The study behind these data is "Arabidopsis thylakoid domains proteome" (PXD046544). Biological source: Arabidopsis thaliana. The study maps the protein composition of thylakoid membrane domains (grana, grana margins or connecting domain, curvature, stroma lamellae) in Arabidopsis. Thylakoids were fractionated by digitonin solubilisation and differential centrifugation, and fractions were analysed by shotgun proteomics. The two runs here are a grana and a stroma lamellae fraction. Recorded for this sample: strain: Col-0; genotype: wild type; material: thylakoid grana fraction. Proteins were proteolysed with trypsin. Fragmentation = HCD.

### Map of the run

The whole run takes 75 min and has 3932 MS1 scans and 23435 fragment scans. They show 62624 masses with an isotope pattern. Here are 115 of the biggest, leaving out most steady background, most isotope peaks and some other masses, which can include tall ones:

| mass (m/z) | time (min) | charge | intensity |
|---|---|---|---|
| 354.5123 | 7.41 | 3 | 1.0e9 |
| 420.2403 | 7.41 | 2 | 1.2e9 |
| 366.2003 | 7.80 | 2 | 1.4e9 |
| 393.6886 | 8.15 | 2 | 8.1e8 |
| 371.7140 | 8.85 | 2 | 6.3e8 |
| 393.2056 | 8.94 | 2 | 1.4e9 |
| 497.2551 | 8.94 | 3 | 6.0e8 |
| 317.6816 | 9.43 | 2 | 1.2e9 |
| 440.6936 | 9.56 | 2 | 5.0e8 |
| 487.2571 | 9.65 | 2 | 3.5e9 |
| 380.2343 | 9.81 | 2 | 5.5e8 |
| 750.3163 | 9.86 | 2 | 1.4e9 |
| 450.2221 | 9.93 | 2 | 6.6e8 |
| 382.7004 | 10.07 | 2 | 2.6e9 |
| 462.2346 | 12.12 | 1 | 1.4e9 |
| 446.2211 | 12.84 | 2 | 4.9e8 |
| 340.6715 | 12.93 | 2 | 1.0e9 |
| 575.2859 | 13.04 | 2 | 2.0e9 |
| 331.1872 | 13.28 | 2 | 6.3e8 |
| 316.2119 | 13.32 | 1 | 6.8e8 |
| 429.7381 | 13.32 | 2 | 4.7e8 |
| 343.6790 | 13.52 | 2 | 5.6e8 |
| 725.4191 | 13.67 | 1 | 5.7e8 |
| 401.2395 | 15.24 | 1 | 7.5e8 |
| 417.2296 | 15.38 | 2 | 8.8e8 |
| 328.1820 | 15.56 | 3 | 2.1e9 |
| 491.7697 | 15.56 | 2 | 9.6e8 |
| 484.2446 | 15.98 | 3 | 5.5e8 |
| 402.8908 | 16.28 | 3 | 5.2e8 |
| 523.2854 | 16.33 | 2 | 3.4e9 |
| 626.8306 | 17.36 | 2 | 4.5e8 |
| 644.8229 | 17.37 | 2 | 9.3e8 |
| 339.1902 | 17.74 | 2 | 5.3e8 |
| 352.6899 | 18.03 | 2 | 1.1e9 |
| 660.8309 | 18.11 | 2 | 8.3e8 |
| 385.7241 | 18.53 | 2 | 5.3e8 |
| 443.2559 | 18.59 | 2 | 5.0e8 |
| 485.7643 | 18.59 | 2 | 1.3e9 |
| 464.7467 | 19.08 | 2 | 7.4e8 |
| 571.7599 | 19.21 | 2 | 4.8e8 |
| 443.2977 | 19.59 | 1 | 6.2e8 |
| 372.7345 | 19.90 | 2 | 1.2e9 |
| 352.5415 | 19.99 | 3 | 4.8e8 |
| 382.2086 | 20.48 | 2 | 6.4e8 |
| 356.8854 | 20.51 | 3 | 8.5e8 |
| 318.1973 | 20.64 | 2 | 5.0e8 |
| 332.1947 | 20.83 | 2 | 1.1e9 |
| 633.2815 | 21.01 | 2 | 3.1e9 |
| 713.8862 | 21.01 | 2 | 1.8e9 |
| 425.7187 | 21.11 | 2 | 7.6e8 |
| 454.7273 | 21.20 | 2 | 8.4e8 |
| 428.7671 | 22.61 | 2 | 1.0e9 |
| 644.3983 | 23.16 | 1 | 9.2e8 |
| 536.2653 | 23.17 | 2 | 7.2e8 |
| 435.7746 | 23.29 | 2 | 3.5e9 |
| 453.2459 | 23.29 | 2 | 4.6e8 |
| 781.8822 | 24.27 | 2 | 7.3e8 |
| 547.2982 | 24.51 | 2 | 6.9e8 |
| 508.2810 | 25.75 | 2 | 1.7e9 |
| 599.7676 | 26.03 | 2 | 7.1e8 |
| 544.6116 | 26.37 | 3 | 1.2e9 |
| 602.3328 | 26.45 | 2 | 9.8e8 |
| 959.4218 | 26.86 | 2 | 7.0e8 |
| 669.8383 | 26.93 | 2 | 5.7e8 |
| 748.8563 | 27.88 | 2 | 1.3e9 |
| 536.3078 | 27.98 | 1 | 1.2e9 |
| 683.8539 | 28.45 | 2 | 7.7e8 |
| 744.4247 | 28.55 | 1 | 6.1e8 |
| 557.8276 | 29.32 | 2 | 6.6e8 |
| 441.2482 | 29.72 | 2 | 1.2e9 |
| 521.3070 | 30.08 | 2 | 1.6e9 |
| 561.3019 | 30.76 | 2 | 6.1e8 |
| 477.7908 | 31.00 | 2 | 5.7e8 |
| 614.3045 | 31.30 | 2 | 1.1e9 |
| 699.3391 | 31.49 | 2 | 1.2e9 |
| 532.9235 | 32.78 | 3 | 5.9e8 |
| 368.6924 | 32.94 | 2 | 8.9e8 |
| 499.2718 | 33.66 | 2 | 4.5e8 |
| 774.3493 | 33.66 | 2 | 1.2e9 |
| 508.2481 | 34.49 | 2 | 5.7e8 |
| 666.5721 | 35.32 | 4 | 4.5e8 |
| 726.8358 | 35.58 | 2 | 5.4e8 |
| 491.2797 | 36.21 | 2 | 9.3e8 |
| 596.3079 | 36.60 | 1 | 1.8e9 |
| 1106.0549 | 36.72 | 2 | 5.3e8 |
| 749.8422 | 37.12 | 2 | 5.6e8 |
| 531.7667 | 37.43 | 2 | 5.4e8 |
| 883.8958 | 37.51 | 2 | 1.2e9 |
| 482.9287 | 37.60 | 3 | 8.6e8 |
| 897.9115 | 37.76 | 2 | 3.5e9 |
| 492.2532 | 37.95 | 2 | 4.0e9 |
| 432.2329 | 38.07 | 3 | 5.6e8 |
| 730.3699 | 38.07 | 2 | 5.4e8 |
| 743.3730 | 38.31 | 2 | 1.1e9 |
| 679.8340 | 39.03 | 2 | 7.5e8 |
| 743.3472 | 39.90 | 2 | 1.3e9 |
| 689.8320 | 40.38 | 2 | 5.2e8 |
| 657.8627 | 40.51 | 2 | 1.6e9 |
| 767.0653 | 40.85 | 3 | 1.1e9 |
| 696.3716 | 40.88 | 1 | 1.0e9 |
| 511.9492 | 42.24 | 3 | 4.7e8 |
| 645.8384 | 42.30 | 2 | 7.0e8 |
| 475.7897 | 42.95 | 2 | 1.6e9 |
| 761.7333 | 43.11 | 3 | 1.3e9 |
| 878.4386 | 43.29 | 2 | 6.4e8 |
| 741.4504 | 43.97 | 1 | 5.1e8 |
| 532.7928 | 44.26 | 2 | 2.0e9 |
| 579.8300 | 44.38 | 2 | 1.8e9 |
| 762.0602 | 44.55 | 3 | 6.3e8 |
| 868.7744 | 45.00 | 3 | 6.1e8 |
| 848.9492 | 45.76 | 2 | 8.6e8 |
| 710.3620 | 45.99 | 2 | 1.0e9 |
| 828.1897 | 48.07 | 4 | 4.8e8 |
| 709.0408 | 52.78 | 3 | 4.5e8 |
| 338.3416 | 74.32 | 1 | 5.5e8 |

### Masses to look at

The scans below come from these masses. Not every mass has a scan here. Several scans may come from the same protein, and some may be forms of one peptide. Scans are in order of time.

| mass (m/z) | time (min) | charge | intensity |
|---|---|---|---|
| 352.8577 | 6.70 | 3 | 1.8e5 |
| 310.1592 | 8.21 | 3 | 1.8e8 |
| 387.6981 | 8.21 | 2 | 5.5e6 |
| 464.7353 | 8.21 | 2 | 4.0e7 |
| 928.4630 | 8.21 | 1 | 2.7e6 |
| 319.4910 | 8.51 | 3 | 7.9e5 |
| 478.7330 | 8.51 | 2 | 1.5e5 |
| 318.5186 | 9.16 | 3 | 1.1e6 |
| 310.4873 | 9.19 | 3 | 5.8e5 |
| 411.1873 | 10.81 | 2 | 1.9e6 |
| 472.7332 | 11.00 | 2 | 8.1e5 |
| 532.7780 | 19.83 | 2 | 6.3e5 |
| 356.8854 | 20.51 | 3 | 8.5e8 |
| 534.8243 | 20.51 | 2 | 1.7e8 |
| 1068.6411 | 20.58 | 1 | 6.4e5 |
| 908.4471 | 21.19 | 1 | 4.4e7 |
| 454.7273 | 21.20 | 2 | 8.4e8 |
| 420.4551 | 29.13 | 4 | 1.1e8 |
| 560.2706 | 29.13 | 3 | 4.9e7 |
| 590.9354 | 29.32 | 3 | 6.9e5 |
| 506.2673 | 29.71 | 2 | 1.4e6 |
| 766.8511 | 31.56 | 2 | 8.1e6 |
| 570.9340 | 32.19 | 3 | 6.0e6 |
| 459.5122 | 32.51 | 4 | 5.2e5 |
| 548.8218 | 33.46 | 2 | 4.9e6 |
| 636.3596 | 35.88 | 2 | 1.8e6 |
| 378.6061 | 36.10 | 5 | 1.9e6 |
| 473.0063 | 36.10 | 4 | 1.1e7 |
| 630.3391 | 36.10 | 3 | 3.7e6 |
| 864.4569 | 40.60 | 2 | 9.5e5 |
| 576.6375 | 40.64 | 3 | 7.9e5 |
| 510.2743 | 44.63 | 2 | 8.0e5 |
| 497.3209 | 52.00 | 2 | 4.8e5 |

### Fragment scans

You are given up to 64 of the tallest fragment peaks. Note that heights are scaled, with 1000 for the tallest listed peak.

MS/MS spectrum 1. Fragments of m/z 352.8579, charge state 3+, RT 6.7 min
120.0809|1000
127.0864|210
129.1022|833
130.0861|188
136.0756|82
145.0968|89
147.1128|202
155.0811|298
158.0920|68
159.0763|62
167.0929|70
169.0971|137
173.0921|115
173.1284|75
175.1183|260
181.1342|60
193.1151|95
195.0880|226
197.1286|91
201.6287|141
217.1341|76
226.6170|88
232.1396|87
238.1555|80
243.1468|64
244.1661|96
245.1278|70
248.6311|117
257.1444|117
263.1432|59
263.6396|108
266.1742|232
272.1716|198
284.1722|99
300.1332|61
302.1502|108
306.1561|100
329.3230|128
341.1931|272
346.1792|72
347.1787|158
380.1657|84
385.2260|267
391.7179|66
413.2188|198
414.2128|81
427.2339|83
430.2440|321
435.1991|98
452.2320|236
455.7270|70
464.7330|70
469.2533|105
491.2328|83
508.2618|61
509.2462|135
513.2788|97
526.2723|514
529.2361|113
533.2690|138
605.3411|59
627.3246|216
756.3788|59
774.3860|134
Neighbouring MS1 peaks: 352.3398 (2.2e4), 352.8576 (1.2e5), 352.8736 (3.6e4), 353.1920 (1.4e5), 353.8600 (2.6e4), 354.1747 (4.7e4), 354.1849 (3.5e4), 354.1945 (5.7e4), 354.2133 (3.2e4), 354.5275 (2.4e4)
Assignments:
- 120.0809: imm F
- 127.0864: int GP-CO
- 129.1022: y1-H2O
- 130.0861: y1-NH3
- 147.1128: y1
- 155.0811: int GP
- 159.0763: int TG
- 167.0929: int GH-CO
- 169.0971: b2-NH3
- 195.0880: int GH
- 217.1341: int PF-CO
- 226.6170: y4-NH3++
- 245.1278: int PF
- 257.1444: b5-H2O++
- 263.6396: y5++
- 284.1722: y2
- 302.1502: int GPF
- 341.1931: y3
- 347.1787: parent-NH3+++
- 380.1657: int GQGH
- 413.2188: b4-NH3
- 430.2440: b4
- 452.2320: y4-NH3
- 455.7270: b9++
- 464.7330: y9++
- 469.2533: y4
- 509.2462: y5-NH3
- 513.2788: b5-H2O
- 526.2723: y5
- 627.3246: y6
- 756.3788: b8-NH3
- 774.3860: y7
Candidate peptides:
#1 KGPFTGQGHK, probability 0.99
From: Photosystem I P700 chlorophyll a apoprotein A1 (psaA, P56766)

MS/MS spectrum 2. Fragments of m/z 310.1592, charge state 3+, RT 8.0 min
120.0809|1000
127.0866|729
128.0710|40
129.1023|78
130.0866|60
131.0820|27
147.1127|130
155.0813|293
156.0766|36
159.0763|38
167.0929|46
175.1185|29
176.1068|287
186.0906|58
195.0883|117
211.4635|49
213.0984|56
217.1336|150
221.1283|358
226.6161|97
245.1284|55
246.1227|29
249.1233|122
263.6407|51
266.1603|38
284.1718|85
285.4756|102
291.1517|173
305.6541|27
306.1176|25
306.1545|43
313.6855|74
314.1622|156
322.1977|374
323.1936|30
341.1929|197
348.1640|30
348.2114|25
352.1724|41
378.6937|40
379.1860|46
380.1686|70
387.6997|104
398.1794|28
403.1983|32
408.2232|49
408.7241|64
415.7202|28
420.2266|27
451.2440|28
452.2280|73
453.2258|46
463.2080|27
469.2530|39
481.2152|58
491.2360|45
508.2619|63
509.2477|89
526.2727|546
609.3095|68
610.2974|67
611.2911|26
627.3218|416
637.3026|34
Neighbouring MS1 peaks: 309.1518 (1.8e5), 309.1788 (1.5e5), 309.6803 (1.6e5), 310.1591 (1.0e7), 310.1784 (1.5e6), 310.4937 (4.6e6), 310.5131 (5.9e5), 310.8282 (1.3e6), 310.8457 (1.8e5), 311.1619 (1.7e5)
Compared with scan 1, this peptide measures about 128.10 Da lighter. Recurring here: that scan's y1, y2, y3, y4, y5, y5++ and y6.
Assignments:
- 120.0809: imm F
- 127.0866: a2
- 129.1023: y1-H2O
- 130.0866: y1-NH3
- 131.0820: int TG-CO
- 147.1127: y1
- 155.0813: b2
- 159.0763: int TG
- 167.0929: int GH-CO
- 195.0883: int GH
- 217.1336: int PF-CO
- 221.1283: int FT-CO
- 226.6161: y4-NH3++
- 245.1284: int PF
- 249.1233: int FT
- 263.6407: y5++
- 266.1603: y2-H2O
- 284.1718: y2
- 291.1517: y8+++
- 305.6541: y6-NH3++
- 314.1622: y6++
- 341.1929: y3
- 378.6937: y7-H2O++
- 379.1860: y7-NH3++
- 380.1686: int GQGH
- 387.6997: y7++
- 403.1983: b4
- 451.2440: y4-H2O
- 452.2280: y4-NH3
- 469.2530: y4
- 509.2477: y5-NH3
- 526.2727: y5
- 609.3095: y6-H2O
- 610.2974: y6-NH3
- 627.3218: y6
Candidate peptides:
#1 GPFTGQGHK, probability 0.99
From: Photosystem I P700 chlorophyll a apoprotein A1 (psaA, P56766)

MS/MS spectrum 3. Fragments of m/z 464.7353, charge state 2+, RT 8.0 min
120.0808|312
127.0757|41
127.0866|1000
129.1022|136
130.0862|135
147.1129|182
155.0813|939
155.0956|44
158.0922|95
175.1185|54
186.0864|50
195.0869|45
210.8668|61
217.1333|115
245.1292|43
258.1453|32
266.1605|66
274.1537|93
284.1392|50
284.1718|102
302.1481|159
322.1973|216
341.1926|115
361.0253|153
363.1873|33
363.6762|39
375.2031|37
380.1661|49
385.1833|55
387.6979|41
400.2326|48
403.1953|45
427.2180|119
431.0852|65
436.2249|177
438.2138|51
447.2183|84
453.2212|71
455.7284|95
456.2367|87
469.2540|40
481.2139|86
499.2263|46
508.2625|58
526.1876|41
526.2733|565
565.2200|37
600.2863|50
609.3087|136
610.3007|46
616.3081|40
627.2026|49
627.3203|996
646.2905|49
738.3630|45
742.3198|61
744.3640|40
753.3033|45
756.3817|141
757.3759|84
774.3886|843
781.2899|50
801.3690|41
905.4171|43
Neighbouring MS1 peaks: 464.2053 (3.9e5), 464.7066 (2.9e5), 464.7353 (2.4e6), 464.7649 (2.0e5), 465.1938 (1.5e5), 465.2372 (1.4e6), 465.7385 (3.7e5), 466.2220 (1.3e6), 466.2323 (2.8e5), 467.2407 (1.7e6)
The same neutral mass as scan 2, in a different charge state and at about the same time. Recurring here: that scan's b4, y1, y2, y3, y4, y5, y6 and y7++.
Assignments:
- 120.0808: imm F
- 127.0866: a2
- 129.1022: y1-H2O
- 130.0862: y1-NH3
- 147.1129: y1
- 155.0813: b2
- 158.0922: int GQ-CO
- 186.0864: int GQ
- 195.0869: int GH
- 217.1333: int PF-CO
- 245.1292: int PF
- 266.1605: y2-H2O
- 274.1537: a3
- 284.1392: b3-H2O
- 284.1718: y2
- 302.1481: b3
- 341.1926: y3
- 375.2031: a4
- 380.1661: int GQGH
- 385.1833: b4-H2O
- 387.6979: y7++
- 403.1953: b4
- 427.2180: y8-H2O++
- 436.2249: y8++
- 455.7284: parent-H2O++
- 469.2540: y4
- 526.2733: y5
- 609.3087: y6-H2O
- 627.3203: y6
- 756.3817: y7-H2O
- 774.3886: y7
Candidate peptides:
#1 GPFTGQGHK, probability 0.99
From: Photosystem I P700 chlorophyll a apoprotein A1 (psaA, P56766)

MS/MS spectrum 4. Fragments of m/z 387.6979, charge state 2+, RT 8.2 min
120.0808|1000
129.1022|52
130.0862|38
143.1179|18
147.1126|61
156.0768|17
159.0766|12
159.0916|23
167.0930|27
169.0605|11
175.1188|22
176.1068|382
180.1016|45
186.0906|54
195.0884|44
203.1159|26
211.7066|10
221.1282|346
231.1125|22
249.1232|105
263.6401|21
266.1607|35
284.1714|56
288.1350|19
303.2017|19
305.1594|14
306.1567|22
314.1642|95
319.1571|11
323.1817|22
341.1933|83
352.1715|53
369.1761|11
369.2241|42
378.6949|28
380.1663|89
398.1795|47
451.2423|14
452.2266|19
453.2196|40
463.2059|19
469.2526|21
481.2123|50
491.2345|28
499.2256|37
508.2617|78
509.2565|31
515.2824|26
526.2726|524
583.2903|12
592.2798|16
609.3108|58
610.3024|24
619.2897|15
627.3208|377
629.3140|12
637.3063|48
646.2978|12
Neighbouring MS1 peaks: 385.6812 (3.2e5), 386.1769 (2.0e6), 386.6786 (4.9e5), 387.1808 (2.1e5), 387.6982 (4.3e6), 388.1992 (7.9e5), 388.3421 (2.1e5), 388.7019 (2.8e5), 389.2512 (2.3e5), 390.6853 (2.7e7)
Compared with scan 2, this peptide measures about 154.07 Da lighter. The two peak together, so the shorter may have broken off the longer in the ion source. Shared peaks include that scan's y1, y2, y3, y4, y5, y5++, y6 and y6++. Moved by the same mass: scan 2's b4 to 249.1232 (b2 here).
Assignments:
- 120.0808: imm F
- 129.1022: y1-H2O
- 130.0862: y1-NH3
- 147.1126: y1
- 159.0766: int TG
- 167.0930: int GH-CO
- 195.0884: int GH
- 221.1282: a2
- 231.1125: b2-H2O
- 249.1232: b2
- 263.6401: y5++
- 266.1607: y2-H2O
- 284.1714: y2
- 288.1350: b3-H2O
- 305.1594: y6-H2O++
- 314.1642: y6++
- 323.1817: y3-H2O
- 341.1933: y3
- 378.6949: parent-H2O++
- 380.1663: int GQGH
- 451.2423: y4-H2O
- 452.2266: y4-NH3
- 469.2526: y4
- 526.2726: y5
- 609.3108: y6-H2O
- 627.3208: y6
Candidate peptides:
#1 FTGQGHK, probability 0.99
From: Photosystem I P700 chlorophyll a apoprotein A1 (psaA, P56766)

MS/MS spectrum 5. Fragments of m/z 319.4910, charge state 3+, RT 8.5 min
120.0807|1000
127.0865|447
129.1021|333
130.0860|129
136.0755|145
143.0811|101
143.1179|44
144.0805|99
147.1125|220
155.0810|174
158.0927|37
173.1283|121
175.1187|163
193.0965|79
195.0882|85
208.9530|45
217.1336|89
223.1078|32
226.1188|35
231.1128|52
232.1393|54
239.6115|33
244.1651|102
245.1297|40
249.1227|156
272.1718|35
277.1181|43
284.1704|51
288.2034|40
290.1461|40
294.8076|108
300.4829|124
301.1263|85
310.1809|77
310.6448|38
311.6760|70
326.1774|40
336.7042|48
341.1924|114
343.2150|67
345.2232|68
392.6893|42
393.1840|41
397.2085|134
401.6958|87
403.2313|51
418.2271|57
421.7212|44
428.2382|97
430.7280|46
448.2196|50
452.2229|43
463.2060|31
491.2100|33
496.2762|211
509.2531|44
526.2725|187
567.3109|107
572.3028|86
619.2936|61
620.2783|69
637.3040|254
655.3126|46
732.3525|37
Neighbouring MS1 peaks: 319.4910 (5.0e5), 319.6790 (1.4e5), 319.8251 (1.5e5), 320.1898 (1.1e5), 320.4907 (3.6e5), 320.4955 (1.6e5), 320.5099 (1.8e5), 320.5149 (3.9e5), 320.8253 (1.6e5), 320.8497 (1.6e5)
Compared with scan 3, the neutral mass is about 28.00 Da heavier. Shared peaks include that scan's b2, y1, y2, y3 and y5. Shifted by that mass, divided by the ion's charge: scan 3's y6 to 655.3126, y7++ to 401.6958.
Assignments:
- 120.0807: imm F
- 127.0865: a2
- 129.1021: y1-H2O
- 130.0860: y1-NH3
- 147.1125: y1
- 155.0810: b2
- 195.0882: int GH
- 217.1336: int PF-CO
- 245.1297: int PF
- 249.1227: int FT[Formyl]-CO
- 277.1181: int FT[Formyl]
- 284.1704: y2
- 300.4829: y8+++
- 341.1924: y3
- 392.6893: y7-H2O++
- 393.1840: y7-NH3++
- 401.6958: y7++
- 452.2229: y4-NH3
- 526.2725: y5
- 637.3040: y6-H2O
- 655.3126: y6
Candidate peptides:
#1 GPFT[Formyl]GQGHK, probability 0.90
From: Photosystem I P700 chlorophyll a apoprotein A1 (psaA, P56766)

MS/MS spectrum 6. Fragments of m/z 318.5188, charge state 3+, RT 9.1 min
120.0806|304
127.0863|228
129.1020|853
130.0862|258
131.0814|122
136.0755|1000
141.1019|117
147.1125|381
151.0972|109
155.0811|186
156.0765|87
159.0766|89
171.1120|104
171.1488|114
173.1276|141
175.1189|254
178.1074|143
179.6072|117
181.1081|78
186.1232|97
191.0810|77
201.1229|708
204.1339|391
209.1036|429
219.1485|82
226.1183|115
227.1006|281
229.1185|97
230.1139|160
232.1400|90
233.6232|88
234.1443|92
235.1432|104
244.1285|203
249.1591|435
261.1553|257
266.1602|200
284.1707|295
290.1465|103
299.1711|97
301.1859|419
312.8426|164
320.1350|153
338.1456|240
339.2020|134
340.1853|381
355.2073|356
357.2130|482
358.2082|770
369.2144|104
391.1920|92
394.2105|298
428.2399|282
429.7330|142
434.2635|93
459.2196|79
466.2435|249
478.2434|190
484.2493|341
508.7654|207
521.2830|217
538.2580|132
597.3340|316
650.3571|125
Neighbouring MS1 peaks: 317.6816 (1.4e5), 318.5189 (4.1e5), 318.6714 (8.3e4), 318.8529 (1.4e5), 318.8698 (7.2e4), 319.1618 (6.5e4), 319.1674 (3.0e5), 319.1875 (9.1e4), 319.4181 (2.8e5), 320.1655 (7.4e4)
Assignments:
- 129.1020: y1-H2O
- 130.0862: y1-NH3
- 147.1125: y1
- 178.1074: y3++
- 226.1183: b2-H2O
- 227.1006: b2-NH3
- 233.6232: y4-H2O++
- 244.1285: b2
- 266.1602: y2-H2O
- 284.1707: y2
- 299.1711: y5++
- 312.8426: parent-NH3+++
- 320.1350: int EAH-H2O
- 338.1456: int EAH
- 339.2020: b3-H2O
- 340.1853: b3-NH3
- 355.2073: y3
- 357.2130: b3
- 466.2435: y4-H2O
- 484.2493: y4
- 597.3340: y5
Candidate peptides:
#1 KDILEAHK, probability 0.99
From: Photosystem I P700 chlorophyll a apoprotein A1 (psaA, P56766)

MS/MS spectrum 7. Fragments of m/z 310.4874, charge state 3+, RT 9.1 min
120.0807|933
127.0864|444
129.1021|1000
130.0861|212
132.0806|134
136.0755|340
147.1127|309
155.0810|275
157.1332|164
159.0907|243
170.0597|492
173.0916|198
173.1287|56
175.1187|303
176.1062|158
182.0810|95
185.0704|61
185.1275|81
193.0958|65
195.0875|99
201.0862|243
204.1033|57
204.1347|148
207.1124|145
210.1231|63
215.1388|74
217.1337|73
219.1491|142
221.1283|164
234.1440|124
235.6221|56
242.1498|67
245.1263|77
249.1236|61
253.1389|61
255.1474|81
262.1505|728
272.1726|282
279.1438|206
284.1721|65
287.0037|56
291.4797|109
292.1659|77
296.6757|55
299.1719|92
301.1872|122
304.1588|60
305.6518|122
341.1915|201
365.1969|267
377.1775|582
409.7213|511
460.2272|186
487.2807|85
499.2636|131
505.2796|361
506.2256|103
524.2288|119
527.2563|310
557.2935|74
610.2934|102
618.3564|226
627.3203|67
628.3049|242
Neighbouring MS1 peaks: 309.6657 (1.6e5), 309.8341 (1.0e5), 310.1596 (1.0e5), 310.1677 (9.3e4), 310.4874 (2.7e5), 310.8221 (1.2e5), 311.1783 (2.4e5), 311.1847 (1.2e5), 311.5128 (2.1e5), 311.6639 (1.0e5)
Compared with scan 3, the neutral mass is about 0.98 Da heavier. Recurring here: scan 3's b2, y1, y2 and y3. Moved by the same mass: that scan's y5 to 527.2563, y6 to 628.3049.
Assignments:
- 120.0807: imm F
- 127.0864: a2
- 129.1021: y1-H2O
- 130.0861: y1-NH3
- 147.1127: y1
- 155.0810: b2
- 235.6221: y4++
- 284.1721: y2
- 291.4797: y8+++
- 305.6518: y6-H2O++
- 341.1915: y3
- 527.2563: y5
- 610.2934: y6-H2O
- 628.3049: y6
Candidate peptides:
#1 GPFTGQ[Deamidated]GHK, probability 0.98
From: Photosystem I P700 chlorophyll a apoprotein A1 (psaA, P56766)

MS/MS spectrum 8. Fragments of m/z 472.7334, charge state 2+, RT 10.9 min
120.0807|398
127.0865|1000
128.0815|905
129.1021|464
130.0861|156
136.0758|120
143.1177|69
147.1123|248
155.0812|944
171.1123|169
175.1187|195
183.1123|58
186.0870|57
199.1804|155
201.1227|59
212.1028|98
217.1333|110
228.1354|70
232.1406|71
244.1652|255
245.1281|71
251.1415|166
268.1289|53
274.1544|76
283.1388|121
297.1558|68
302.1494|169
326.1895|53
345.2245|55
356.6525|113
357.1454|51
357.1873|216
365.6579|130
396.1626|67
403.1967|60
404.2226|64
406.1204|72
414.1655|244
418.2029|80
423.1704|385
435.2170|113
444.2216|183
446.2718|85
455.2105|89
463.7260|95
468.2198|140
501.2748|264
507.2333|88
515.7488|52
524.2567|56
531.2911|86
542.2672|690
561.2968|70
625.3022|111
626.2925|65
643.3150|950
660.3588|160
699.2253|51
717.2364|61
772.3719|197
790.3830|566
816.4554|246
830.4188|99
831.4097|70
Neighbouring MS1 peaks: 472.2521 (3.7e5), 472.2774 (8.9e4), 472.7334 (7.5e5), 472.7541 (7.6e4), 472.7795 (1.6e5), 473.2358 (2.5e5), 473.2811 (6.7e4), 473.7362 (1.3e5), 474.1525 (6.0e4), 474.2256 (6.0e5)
Relative to scan 3, the neutral mass is about 16.00 Da heavier. The peaks in common include scan 3's b2, b3, b4 and y1. Moved by the same mass, divided by the ion's charge: scan 3's y3 to 357.1873, y5 to 542.2672, y6 to 643.3150, y7 to 790.3830, y8++ to 444.2216.
Assignments:
- 120.0807: imm F
- 127.0865: a2
- 129.1021: y1-H2O
- 130.0861: y1-NH3
- 147.1123: y1
- 155.0812: b2
- 186.0870: int GQ
- 217.1333: int PF-CO
- 245.1281: int PF
- 274.1544: a3
- 283.1388: y2-NH3
- 302.1494: b3
- 357.1873: y3
- 396.1626: int GQGH[Oxidation]
- 403.1967: b4
- 435.2170: y8-H2O++
- 444.2216: y8++
- 463.7260: parent-H2O++
- 468.2198: y4-NH3
- 542.2672: y5
- 625.3022: y6-H2O
- 626.2925: y6-NH3
- 643.3150: y6
- 772.3719: y7-H2O
- 790.3830: y7
Candidate peptides:
#1 GPFTGQGH[Oxidation]K, probability 0.75
From: Photosystem I P700 chlorophyll a apoprotein A1 (psaA, P56766), if the peptide is right

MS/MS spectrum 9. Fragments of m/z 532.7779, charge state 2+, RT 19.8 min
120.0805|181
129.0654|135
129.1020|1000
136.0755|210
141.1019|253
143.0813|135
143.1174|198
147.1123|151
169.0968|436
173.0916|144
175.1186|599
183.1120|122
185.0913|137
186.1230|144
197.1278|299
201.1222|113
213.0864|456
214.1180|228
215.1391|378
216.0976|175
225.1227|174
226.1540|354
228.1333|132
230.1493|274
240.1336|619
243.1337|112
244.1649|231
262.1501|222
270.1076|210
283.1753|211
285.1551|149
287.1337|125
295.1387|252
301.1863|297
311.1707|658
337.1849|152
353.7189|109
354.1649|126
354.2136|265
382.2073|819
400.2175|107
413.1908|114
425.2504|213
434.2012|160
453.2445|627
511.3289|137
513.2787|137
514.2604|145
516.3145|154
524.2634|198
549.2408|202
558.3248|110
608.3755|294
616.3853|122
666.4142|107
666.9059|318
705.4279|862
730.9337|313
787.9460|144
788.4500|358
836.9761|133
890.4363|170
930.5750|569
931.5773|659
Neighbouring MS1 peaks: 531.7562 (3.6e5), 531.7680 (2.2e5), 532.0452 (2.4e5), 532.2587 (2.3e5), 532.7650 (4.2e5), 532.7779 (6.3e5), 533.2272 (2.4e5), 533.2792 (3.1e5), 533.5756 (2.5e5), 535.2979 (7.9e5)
Assignments: none
Candidate peptides: unknown

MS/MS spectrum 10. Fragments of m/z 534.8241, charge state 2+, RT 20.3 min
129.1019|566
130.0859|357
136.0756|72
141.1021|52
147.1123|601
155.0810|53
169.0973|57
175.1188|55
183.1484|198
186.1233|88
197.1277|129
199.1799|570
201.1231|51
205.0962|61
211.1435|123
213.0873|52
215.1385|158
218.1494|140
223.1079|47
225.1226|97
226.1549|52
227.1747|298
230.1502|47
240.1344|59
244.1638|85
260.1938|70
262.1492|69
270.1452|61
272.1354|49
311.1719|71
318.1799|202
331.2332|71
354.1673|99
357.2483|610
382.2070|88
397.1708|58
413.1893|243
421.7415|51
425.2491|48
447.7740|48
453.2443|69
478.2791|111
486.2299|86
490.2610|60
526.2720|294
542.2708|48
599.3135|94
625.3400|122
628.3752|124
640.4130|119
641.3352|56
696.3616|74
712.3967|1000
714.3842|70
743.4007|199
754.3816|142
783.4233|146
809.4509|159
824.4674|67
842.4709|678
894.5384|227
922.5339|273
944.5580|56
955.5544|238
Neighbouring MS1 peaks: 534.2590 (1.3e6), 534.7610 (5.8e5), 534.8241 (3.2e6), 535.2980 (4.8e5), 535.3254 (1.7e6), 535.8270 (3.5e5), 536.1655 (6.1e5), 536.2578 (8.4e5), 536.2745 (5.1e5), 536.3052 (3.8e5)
Assignments:
- 129.1019: y1-H2O
- 130.0859: y1-NH3
- 147.1123: y1
- 183.1484: int PI-CO
- 199.1799: a2
- 211.1435: int PI
- 213.0873: int DP
- 227.1747: b2
- 260.1938: y2
- 272.1354: int DR
- 357.2483: y3
- 421.7415: y7++
- 478.2791: y8++
- 486.2299: int VDRD
- 628.3752: y5
- 712.3967: b6
- 743.4007: y6
- 809.4509: b7
- 824.4674: y7-H2O
- 842.4709: y7
- 894.5384: a8
- 922.5339: b8
- 955.5544: y8
Candidate peptides:
#1 ILVDRDPIK, probability 0.99
From: Photosystem I P700 chlorophyll a apoprotein A1 (psaA, P56766)

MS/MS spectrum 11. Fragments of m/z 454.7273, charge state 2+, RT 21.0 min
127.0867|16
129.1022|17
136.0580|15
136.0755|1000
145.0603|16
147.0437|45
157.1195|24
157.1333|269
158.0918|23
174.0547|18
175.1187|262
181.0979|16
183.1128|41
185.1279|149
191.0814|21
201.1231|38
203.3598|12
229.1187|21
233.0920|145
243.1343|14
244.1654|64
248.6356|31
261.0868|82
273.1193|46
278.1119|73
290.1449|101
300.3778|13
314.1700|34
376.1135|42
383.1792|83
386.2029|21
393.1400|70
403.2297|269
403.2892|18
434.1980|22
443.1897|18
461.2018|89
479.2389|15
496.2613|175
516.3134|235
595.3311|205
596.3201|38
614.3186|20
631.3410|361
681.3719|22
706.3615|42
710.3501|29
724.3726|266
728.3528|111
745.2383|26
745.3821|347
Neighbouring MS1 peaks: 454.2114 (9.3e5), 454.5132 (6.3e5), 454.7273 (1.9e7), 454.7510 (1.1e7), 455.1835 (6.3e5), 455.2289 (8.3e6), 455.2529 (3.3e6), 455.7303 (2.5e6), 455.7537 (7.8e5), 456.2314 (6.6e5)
Assignments:
- 136.0755: imm Y
- 158.0918: y1-NH3
- 175.1187: y1
- 201.1231: int DL-CO
- 229.1187: int DL
- 261.0868: b2-NH3
- 273.1193: y2-NH3
- 278.1119: b2
- 290.1449: y2
- 376.1135: b3-NH3
- 386.2029: y3-NH3
- 393.1400: b3
- 403.2297: y3
- 516.3134: y4
- 614.3186: y5-NH3
- 631.3410: y5
- 728.3528: y6-NH3
- 745.3821: y6
Candidate peptides:
#1 YNDLLDR, probability 0.99
From: Photosystem I P700 chlorophyll a apoprotein A1 (psaA, P56766)

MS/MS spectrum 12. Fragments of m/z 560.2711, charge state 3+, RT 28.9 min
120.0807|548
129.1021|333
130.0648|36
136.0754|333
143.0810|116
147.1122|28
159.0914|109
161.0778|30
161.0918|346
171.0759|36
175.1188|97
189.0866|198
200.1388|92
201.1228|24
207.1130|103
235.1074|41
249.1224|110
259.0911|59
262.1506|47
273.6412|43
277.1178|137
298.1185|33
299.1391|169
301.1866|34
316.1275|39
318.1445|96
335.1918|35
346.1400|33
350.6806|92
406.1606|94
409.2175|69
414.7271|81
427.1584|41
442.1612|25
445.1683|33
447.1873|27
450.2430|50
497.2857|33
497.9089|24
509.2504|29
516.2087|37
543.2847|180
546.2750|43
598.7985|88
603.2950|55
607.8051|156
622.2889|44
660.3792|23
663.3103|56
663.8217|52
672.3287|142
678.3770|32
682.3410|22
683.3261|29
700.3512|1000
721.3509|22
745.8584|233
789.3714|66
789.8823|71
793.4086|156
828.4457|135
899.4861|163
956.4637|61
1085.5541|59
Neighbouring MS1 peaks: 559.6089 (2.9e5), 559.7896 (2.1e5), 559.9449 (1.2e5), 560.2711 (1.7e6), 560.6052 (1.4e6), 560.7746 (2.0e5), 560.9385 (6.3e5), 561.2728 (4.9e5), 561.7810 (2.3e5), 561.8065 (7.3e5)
Assignments:
- 120.0807: imm F
- 159.0914: imm W
- 161.0918: a2
- 171.0759: b2-H2O
- 175.1188: y1
- 189.0866: b2
- 200.1388: int AK
- 207.1130: int SF-CO
- 235.1074: int SF
- 249.1224: int FE-CO
- 259.0911: int EE
- 262.1506: y2
- 273.6412: y4++
- 277.1178: int FE
- 298.1185: int EW-H2O
- 316.1275: int EW
- 318.1445: b3-H2O
- 350.6806: y6++
- 406.1606: int FEE
- 409.2175: y3
- 414.7271: y7++
- 427.1584: int EEW-H2O
- 445.1683: int EEW
- 447.1873: b4-H2O
- 450.2430: y8++
- 516.2087: int EEWA
- 543.2847: y9++
- 546.2750: y4
- 598.7985: y10-H2O++
- 603.2950: y5
- 607.8051: y10++
- 663.3103: y11-H2O++
- 663.8217: y11-NH3++
- 672.3287: y11++
- 682.3410: y6-H2O
- 683.3261: y6-NH3
- 700.3512: y6
- 745.8584: y12++
- 789.3714: y13++
- 828.4457: y7
- 899.4861: y8
- 1085.5541: y9
Candidate peptides:
#1 TSFEEWAKPGHFSR, probability 0.99
From: Photosystem I P700 chlorophyll a apoprotein A1 (psaA, P56766)

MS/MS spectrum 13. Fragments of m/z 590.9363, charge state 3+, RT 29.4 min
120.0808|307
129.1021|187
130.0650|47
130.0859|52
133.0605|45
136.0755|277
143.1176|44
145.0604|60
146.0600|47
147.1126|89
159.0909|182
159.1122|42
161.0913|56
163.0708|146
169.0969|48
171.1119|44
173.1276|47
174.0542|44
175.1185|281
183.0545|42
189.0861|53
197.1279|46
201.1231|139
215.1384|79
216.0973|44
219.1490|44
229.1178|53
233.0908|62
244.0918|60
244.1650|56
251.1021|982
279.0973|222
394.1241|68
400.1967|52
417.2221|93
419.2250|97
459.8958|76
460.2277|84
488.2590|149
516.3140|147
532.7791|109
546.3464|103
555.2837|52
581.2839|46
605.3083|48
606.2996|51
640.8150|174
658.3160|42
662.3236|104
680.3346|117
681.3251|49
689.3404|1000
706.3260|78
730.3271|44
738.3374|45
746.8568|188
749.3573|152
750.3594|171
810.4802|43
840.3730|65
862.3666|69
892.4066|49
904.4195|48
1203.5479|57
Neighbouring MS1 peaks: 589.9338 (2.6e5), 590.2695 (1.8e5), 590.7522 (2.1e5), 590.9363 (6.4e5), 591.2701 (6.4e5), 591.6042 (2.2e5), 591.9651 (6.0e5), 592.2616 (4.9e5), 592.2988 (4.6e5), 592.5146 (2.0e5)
Assignments:
- 136.0755: imm Y
- 175.1185: y1
- 201.1231: int DL-CO
- 229.1178: int DL
- 251.1021: a2
- 279.0973: b2
- 394.1241: b3
- 459.8958: y11+++
- 460.2277: y11+++ M+1
- 516.3140: y4
- 532.7791: y8++
- 581.2839: y9-H2O++
- 640.8150: y10++
- 680.3346: y11-H2O++
- 689.3404: y11++
- 738.3374: y12-NH3++
- 746.8568: y12++
Candidate peptides:
#1 DYDPTN[Deamidated]RYNDLLDR, probability 0.55
#2 DYDPTNRYN[Deamidated]DLLDR, probability 0.30
The site of the modification is ambiguous.
From: Photosystem I P700 chlorophyll a apoprotein A1 (psaA, P56766)

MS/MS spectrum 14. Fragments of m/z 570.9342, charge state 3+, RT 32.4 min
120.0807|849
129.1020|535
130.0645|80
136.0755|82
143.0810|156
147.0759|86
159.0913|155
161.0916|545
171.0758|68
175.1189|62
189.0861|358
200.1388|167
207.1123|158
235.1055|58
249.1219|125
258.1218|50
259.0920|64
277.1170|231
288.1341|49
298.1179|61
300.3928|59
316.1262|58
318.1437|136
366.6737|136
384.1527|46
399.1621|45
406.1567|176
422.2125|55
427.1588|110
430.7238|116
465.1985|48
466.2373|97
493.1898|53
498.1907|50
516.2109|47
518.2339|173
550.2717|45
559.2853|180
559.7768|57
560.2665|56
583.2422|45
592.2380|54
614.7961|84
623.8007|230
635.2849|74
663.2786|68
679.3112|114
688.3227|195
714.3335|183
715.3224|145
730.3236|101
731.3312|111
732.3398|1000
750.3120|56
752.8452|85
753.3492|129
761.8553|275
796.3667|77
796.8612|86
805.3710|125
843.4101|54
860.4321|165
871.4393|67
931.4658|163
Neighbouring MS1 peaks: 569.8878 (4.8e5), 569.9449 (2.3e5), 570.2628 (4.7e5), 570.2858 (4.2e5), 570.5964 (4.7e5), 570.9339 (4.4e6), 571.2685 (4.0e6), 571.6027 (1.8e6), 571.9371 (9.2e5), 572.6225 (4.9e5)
Assignments: none
Candidate peptides: none found

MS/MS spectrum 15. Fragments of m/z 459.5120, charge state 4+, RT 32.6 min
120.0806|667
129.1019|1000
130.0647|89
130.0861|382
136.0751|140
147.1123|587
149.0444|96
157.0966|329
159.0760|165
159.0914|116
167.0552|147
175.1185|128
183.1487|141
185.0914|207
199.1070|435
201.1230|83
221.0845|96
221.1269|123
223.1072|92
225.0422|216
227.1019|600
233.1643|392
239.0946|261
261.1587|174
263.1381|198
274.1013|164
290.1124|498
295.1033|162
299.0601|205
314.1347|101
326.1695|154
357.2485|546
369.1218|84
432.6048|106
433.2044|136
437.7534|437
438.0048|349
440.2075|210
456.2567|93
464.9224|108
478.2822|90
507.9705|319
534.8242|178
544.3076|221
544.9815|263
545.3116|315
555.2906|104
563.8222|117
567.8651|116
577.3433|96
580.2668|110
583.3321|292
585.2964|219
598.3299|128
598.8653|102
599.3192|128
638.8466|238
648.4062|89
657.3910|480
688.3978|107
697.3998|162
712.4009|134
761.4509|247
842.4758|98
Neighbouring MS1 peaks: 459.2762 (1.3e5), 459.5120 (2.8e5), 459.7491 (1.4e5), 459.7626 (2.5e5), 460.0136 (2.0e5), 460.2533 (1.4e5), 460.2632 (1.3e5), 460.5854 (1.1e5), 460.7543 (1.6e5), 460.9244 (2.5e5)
Compared with scan 10, this peptide measures about 766.39 Da heavier. Recurring here: that scan's y1, y3, y7 and y8++.
Assignments:
- 129.1019: y1-H2O
- 130.0861: y1-NH3
- 147.1123: y1
- 157.0966: a2
- 185.0914: b2
- 314.1347: b3
- 326.1695: int PEV
- 357.2485: y3
- 432.6048: y11+++
- 437.7534: y15++++
- 438.0048: y15++++ M+1
- 478.2822: y8++
- 507.9705: y13+++
- 534.8242: y9++
- 583.3321: y15+++
- 598.8653: y10++
- 648.4062: y11++
- 761.4509: y13++
- 842.4758: y7
Candidate peptides:
#1 SPEPEVKILVDRDPIK, probability 0.99
From: Photosystem I P700 chlorophyll a apoprotein A1 (psaA, P56766)

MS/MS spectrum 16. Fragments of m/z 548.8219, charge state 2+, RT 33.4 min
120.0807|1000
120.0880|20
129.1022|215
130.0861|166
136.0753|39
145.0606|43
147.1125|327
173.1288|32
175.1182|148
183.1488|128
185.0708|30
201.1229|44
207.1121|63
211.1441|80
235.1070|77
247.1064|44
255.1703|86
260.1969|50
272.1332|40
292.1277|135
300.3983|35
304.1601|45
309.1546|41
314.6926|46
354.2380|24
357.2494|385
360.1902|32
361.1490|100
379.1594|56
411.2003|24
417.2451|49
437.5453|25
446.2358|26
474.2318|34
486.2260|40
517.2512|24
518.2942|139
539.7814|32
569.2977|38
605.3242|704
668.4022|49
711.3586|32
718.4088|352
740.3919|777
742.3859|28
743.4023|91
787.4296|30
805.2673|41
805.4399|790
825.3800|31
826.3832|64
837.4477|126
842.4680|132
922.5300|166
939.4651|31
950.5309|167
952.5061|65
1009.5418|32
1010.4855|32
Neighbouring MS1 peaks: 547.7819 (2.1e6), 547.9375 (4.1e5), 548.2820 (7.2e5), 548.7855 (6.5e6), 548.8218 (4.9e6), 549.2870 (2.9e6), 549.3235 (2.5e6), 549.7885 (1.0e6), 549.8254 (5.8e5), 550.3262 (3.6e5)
Compared with scan 10, the neutral mass is about 28.00 Da heavier. Shared peaks include that scan's y1, y2, y3, y6 and y7. Shifted by that mass: scan 10's b2 to 255.1703, b6 to 740.3919, b7 to 837.4477, b8 to 950.5309.
Assignments:
- 129.1022: y1-H2O
- 130.0861: y1-NH3
- 147.1125: y1
- 255.1703: b2
- 260.1969: y2
- 314.6926: y5++
- 354.2380: b3
- 357.2494: y3
- 740.3919: b6
- 743.4023: y6
- 837.4477: b7
- 842.4680: y7
- 922.5300: a8
- 950.5309: b8
Candidate peptides:
#1 [Formyl]-ILVDRDPIK, probability 0.90
From: Photosystem I P700 chlorophyll a apoprotein A1 (psaA, P56766)

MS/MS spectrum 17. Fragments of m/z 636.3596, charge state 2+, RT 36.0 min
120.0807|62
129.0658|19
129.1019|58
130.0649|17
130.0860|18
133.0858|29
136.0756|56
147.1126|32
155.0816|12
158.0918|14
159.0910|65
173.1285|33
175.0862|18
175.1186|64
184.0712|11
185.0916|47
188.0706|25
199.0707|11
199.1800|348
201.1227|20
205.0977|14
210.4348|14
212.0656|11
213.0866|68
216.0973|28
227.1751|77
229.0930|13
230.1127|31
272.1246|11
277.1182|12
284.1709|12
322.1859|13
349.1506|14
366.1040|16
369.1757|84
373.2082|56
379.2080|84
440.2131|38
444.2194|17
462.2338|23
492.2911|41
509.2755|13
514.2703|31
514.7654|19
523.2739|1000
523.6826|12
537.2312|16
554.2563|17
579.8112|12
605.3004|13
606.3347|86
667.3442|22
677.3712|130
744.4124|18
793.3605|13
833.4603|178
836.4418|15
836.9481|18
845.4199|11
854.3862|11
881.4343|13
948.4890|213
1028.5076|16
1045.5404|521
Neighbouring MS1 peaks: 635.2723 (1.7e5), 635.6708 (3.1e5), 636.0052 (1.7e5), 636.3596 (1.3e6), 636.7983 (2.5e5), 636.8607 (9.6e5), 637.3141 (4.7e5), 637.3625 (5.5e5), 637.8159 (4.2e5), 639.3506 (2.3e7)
Assignments:
- 120.0807: imm F
- 158.0918: y1-NH3
- 175.1186: y1
- 185.0916: int PD-CO
- 199.1800: a2
- 205.0977: int GF
- 213.0866: int PD
- 227.1751: b2
- 272.1246: int DK[Formyl]
- 322.1859: y2
- 369.1757: int PDK[Formyl]
- 379.2080: y3
- 440.2131: int PDK[Formyl]A
- 492.2911: y4
- 514.2703: y9-H2O++
- 514.7654: y9-NH3++
- 523.2739: y9++
- 554.2563: int PDK[Formyl]AN
- 579.8112: y10++
- 606.3347: y5
- 667.3442: int PDK[Formyl]ANL
- 677.3712: y6
- 833.4603: y7
- 948.4890: y8
- 1028.5076: y9-NH3
- 1045.5404: y9
Candidate peptides:
#1 LIPDK[Formyl]ANLGFR, probability 0.90
From: Photosystem I P700 chlorophyll a apoprotein A1 (psaA, P56766)

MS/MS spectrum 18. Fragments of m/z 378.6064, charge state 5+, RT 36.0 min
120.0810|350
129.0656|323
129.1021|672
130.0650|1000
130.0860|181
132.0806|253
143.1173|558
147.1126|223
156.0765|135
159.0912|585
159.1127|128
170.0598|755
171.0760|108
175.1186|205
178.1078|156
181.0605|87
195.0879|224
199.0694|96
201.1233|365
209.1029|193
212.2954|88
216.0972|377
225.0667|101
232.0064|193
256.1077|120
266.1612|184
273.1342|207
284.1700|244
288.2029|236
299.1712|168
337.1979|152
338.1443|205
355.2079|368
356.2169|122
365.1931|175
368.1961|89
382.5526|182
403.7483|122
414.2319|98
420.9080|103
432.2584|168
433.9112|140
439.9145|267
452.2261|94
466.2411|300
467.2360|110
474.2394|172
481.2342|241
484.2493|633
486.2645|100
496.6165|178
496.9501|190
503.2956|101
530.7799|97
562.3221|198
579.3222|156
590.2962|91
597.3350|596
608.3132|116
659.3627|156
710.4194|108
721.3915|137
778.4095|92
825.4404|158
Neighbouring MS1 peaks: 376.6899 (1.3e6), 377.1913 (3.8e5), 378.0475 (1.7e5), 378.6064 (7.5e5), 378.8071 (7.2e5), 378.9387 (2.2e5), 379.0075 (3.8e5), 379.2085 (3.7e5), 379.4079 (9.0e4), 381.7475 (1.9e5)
Compared with scan 6, the neutral mass is about 935.46 Da heavier. Shared peaks include scan 6's y1, y2, y3, y3++, y4, y5 and y5++.
Assignments:
- 129.1021: y1-H2O
- 130.0860: y1-NH3
- 147.1126: y1
- 159.0912: imm W
- 178.1078: y3++
- 199.0694: b2-NH3
- 216.0972: b2
- 266.1612: y2-H2O
- 284.1700: y2
- 299.1712: y5++
- 337.1979: y3-H2O
- 338.1443: int EAH
- 355.2079: y3
- 356.2169: y9+++
- 365.1931: int GIGH
- 414.2319: int GIKD
- 420.9080: y11+++
- 439.9145: y12+++
- 466.2411: y4-H2O
- 484.2493: y4
- 496.6165: y14+++
- 496.9501: y14+++ M+1
- 562.3221: y10++
- 579.3222: y5-H2O
- 590.2962: b11++
- 597.3350: y5
- 659.3627: y12++
- 710.4194: y6
- 825.4404: y7
Candidate peptides:
#1 TNWGIGHGIKDILEAHK, probability 0.99
From: Photosystem I P700 chlorophyll a apoprotein A1 (psaA, P56766)

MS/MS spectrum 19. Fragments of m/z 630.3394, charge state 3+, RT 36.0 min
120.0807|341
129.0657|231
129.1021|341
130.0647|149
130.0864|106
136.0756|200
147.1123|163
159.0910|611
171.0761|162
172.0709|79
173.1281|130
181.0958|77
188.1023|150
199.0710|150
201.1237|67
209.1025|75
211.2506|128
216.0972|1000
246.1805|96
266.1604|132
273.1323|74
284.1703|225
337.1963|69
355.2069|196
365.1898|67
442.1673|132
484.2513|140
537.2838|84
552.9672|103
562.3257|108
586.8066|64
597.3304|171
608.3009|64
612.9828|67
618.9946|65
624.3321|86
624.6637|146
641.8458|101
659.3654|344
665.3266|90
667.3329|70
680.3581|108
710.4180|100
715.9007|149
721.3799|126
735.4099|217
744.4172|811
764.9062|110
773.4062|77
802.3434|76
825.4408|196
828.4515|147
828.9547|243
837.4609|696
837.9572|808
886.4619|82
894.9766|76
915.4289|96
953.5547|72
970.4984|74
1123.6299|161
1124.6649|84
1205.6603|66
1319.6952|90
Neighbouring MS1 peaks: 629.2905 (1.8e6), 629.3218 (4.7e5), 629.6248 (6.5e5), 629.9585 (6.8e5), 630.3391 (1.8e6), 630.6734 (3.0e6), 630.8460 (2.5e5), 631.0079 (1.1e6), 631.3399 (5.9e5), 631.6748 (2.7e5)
The same neutral mass as scan 18, at another charge and at about the same time. Shared peaks include that scan's y2, y3, y4, y5, y6, y7, y10++ and y12++.
Assignments:
- 129.1021: y1-H2O
- 130.0864: y1-NH3
- 147.1123: y1
- 159.0910: imm W
- 188.1023: a2
- 199.0710: b2-NH3
- 209.1025: int AH
- 216.0972: b2
- 266.1604: y2-H2O
- 284.1703: y2
- 337.1963: y3-H2O
- 355.2069: y3
- 365.1898: int GIGH
- 442.1673: b4-NH3
- 484.2513: y4
- 562.3257: y10++
- 597.3304: y5
- 624.3321: parent-H2O+++
- 624.6637: parent-NH3+++
- 659.3654: y12++
- 710.4180: y6
- 715.9007: y13++
- 735.4099: y14-H2O++
- 744.4172: y14++
- 825.4408: y7
- 828.4515: y15-H2O++
- 828.9547: y15-H2O++ M+1
- 837.4609: y15++
- 837.9572: y15++ M+1
- 1123.6299: y10
Candidate peptides:
#1 TNWGIGHGIKDILEAHK, probability 0.99
From: Photosystem I P700 chlorophyll a apoprotein A1 (psaA, P56766)

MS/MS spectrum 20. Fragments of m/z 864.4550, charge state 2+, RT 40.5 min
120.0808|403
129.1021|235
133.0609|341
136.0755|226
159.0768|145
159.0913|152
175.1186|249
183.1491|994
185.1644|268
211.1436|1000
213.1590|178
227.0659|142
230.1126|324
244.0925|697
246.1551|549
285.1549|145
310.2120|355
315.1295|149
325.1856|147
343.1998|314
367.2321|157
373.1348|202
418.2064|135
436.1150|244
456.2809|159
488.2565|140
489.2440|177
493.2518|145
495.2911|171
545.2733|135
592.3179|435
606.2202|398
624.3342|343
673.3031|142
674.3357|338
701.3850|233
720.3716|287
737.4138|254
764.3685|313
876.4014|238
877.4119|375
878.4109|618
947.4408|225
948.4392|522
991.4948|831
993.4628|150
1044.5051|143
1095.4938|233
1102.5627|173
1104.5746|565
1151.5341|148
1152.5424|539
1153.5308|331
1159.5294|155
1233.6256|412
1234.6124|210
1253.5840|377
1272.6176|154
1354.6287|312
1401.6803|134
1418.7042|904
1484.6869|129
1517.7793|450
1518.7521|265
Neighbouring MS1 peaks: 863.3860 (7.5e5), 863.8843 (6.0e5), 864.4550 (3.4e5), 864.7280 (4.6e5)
Assignments:
- 120.0808: imm F
- 175.1186: y1
- 183.1491: a2
- 185.1644: int IV-CO
- 211.1436: b2
- 213.1590: int IV
- 285.1549: int VGQ
- 310.2120: b3
- 315.1295: int GQE
- 367.2321: b4
- 493.2518: y5
- 495.2911: b5
- 592.3179: y6
- 624.3342: b6
- 737.4138: b7
- 764.3685: y8
- 878.4109: y9
- 991.4948: y10
- 1104.5746: y11
- 1233.6256: y12
- 1401.6803: y14-NH3
- 1418.7042: y14
- 1517.7793: y15
Candidate peptides:
#1 PIVGQEILNGDVGGGFR, probability 0.99
From: Photosystem I P700 chlorophyll a apoprotein A1 (psaA, P56766)

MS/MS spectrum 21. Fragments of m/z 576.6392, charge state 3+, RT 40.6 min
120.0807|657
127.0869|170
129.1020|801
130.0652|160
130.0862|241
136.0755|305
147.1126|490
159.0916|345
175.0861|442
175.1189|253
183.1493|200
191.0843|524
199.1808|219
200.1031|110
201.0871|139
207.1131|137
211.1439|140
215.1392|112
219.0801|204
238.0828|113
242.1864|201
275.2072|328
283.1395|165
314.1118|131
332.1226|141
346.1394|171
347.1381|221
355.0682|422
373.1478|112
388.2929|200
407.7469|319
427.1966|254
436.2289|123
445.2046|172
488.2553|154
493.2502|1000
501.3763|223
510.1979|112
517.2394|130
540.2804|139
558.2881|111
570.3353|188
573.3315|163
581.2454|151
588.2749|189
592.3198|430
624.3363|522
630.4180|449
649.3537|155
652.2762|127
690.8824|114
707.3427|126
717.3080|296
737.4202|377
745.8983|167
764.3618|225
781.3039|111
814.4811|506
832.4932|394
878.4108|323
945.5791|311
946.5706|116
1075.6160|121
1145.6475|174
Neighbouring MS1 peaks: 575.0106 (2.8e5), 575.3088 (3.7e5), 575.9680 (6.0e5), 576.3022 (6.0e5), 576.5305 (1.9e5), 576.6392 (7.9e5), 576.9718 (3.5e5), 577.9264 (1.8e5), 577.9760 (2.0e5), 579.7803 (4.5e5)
Same neutral mass as scan 20, at another charge and at about the same time. Shared peaks include that scan's b2, b6, b7, y1, y5, y6, y8 and y9.
Assignments:
- 120.0807: imm F
- 175.1189: y1
- 183.1493: a2
- 211.1439: b2
- 436.2289: y4
- 493.2502: y5
- 592.3198: y6
- 624.3363: b6
- 707.3427: y7
- 737.4202: b7
- 764.3618: y8
- 832.4932: b8-H2O
- 878.4108: y9
Candidate peptides:
#1 PIVGQEILNGDVGGGFR, probability 0.99
From: Photosystem I P700 chlorophyll a apoprotein A1 (psaA, P56766)

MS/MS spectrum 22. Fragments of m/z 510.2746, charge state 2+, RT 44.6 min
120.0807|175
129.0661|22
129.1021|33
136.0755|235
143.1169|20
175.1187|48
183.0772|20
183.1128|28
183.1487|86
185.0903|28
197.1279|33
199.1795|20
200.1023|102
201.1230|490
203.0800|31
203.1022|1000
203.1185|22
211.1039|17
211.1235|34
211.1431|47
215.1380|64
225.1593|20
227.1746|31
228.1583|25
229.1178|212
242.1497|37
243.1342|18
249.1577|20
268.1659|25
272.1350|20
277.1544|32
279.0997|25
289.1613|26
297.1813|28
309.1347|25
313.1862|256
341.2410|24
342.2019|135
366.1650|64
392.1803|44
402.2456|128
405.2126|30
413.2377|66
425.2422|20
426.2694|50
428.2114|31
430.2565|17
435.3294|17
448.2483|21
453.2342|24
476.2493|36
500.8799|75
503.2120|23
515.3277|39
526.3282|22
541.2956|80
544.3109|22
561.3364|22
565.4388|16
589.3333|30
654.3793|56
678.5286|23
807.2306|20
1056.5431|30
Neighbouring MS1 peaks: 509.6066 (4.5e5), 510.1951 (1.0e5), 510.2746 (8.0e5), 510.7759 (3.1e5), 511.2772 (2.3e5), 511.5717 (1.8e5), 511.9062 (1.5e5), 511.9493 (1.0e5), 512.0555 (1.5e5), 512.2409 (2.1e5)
Assignments:
- 136.0755: imm Y
- 185.0903: y2-H2O
- 199.1795: int LL-CO
- 200.1023: int AQ
- 201.1230: a2
- 203.1022: y2
- 211.1039: b2-H2O
- 227.1746: int LL
- 229.1178: b2
- 242.1497: int QL
- 249.1577: int LY-CO
- 277.1544: int LY
- 313.1862: int LAQ
- 342.2019: b3
- 366.1650: y3
- 405.2126: int QLY
- 413.2377: b4
- 426.2694: int LLAQ
- 476.2493: int AQLY
- 541.2956: b5
- 654.3793: b6
Candidate peptides:
#1 DLLAQLYPS, probability 0.99
From: Photosystem I P700 chlorophyll a apoprotein A1 (psaA, P56766)

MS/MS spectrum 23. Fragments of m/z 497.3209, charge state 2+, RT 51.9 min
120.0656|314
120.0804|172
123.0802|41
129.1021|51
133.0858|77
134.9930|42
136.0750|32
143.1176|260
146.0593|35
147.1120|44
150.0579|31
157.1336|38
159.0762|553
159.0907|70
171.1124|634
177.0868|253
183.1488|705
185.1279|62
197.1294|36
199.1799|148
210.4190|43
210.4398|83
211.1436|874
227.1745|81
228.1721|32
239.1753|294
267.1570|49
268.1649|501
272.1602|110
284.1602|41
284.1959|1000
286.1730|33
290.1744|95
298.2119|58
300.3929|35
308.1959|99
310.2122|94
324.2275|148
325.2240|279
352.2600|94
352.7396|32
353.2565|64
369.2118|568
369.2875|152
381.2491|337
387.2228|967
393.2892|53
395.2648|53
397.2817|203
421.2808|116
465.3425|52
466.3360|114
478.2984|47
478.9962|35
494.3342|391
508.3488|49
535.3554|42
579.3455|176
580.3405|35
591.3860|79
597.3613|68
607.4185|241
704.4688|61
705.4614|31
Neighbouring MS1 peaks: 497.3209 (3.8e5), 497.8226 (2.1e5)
Assignments:
- 120.0656: y1
- 143.1176: a2
- 157.1336: int AL-CO
- 159.0762: y2-H2O
- 171.1124: b2
- 177.0868: y2
- 183.1488: int LP-CO
- 185.1279: int AL
- 199.1799: int LL-CO
- 211.1436: int LP
- 227.1745: int LL
- 268.1649: int PLG
- 272.1602: y3-H2O
- 284.1959: b3
- 290.1744: y3
- 298.2119: int ALL
- 308.1959: int PIP
- 324.2275: int LLP
- 369.2118: y4-H2O
- 369.2875: a4
- 381.2491: int IPLG
- 387.2228: y4
- 395.2648: int ALLP
- 397.2817: b4
- 421.2808: int LPIP
- 466.3360: a5
- 494.3342: b5
- 579.3455: y6-H2O
- 597.3613: y6
- 607.4185: b6
- 704.4688: b7
Candidate peptides:
#1 VALLPIPLGT, probability 0.99
From: Photosystem I P700 chlorophyll a apoprotein A1 (psaA, P56766)

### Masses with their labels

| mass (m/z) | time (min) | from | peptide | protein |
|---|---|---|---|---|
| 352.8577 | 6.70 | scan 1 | KGPFTGQGHK | psaA |
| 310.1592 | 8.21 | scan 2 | GPFTGQGHK | psaA |
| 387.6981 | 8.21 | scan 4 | FTGQGHK | psaA |
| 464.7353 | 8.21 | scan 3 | GPFTGQGHK | psaA |
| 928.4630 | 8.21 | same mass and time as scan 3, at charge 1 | GPFTGQGHK | psaA |
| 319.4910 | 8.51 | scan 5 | GPFT[Formyl]GQGHK | psaA |
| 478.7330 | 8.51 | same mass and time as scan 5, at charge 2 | GPFT[Formyl]GQGHK | psaA |
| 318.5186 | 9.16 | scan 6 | KDILEAHK | psaA |
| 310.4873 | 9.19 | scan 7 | GPFTGQ[Deamidated]GHK | psaA |
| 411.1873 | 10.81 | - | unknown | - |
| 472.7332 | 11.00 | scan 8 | GPFTGQGH[Oxidation]K (uncertain) | psaA, if the peptide is right |
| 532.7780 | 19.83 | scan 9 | unknown | - |
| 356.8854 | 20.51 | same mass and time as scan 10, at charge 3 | ILVDRDPIK | psaA |
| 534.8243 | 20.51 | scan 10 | ILVDRDPIK | psaA |
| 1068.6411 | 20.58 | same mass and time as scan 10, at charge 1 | ILVDRDPIK | psaA |
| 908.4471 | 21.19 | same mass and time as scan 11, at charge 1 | YNDLLDR | psaA |
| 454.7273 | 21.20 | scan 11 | YNDLLDR | psaA |
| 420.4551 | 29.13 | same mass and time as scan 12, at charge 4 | TSFEEWAKPGHFSR | psaA |
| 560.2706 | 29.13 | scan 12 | TSFEEWAKPGHFSR | psaA |
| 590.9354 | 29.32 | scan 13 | DYDPTN[Deamidated]RYNDLLDR (site uncertain) | psaA |
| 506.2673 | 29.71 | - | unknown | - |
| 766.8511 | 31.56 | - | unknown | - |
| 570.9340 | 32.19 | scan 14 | unknown | - |
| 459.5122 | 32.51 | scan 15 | SPEPEVKILVDRDPIK | psaA |
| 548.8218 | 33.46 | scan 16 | [Formyl]-ILVDRDPIK | psaA |
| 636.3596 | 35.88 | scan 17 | LIPDK[Formyl]ANLGFR | psaA |
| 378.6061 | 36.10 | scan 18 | TNWGIGHGIKDILEAHK | psaA |
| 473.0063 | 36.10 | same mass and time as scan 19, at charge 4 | TNWGIGHGIKDILEAHK | psaA |
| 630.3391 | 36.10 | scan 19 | TNWGIGHGIKDILEAHK | psaA |
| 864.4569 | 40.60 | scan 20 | PIVGQEILNGDVGGGFR | psaA |
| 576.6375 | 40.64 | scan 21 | PIVGQEILNGDVGGGFR | psaA |
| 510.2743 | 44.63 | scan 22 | DLLAQLYPS | psaA |
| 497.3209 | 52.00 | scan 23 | VALLPIPLGT | psaA |

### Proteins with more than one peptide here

- Scans 1, 2, 3, 4, 5, 6, 7, 10, 11, 12, 13, 15, 16, 17, 18, 19, 20, 21, 22 and 23: 14 peptides of Photosystem I P700 chlorophyll a apoprotein A1 (psaA, P56766). These scans cover residues 5-34, 117-133, 245-253, 311-336, 413-426, 519-528 and 560-570 of its 750 residues. Scan 8 may belong here too.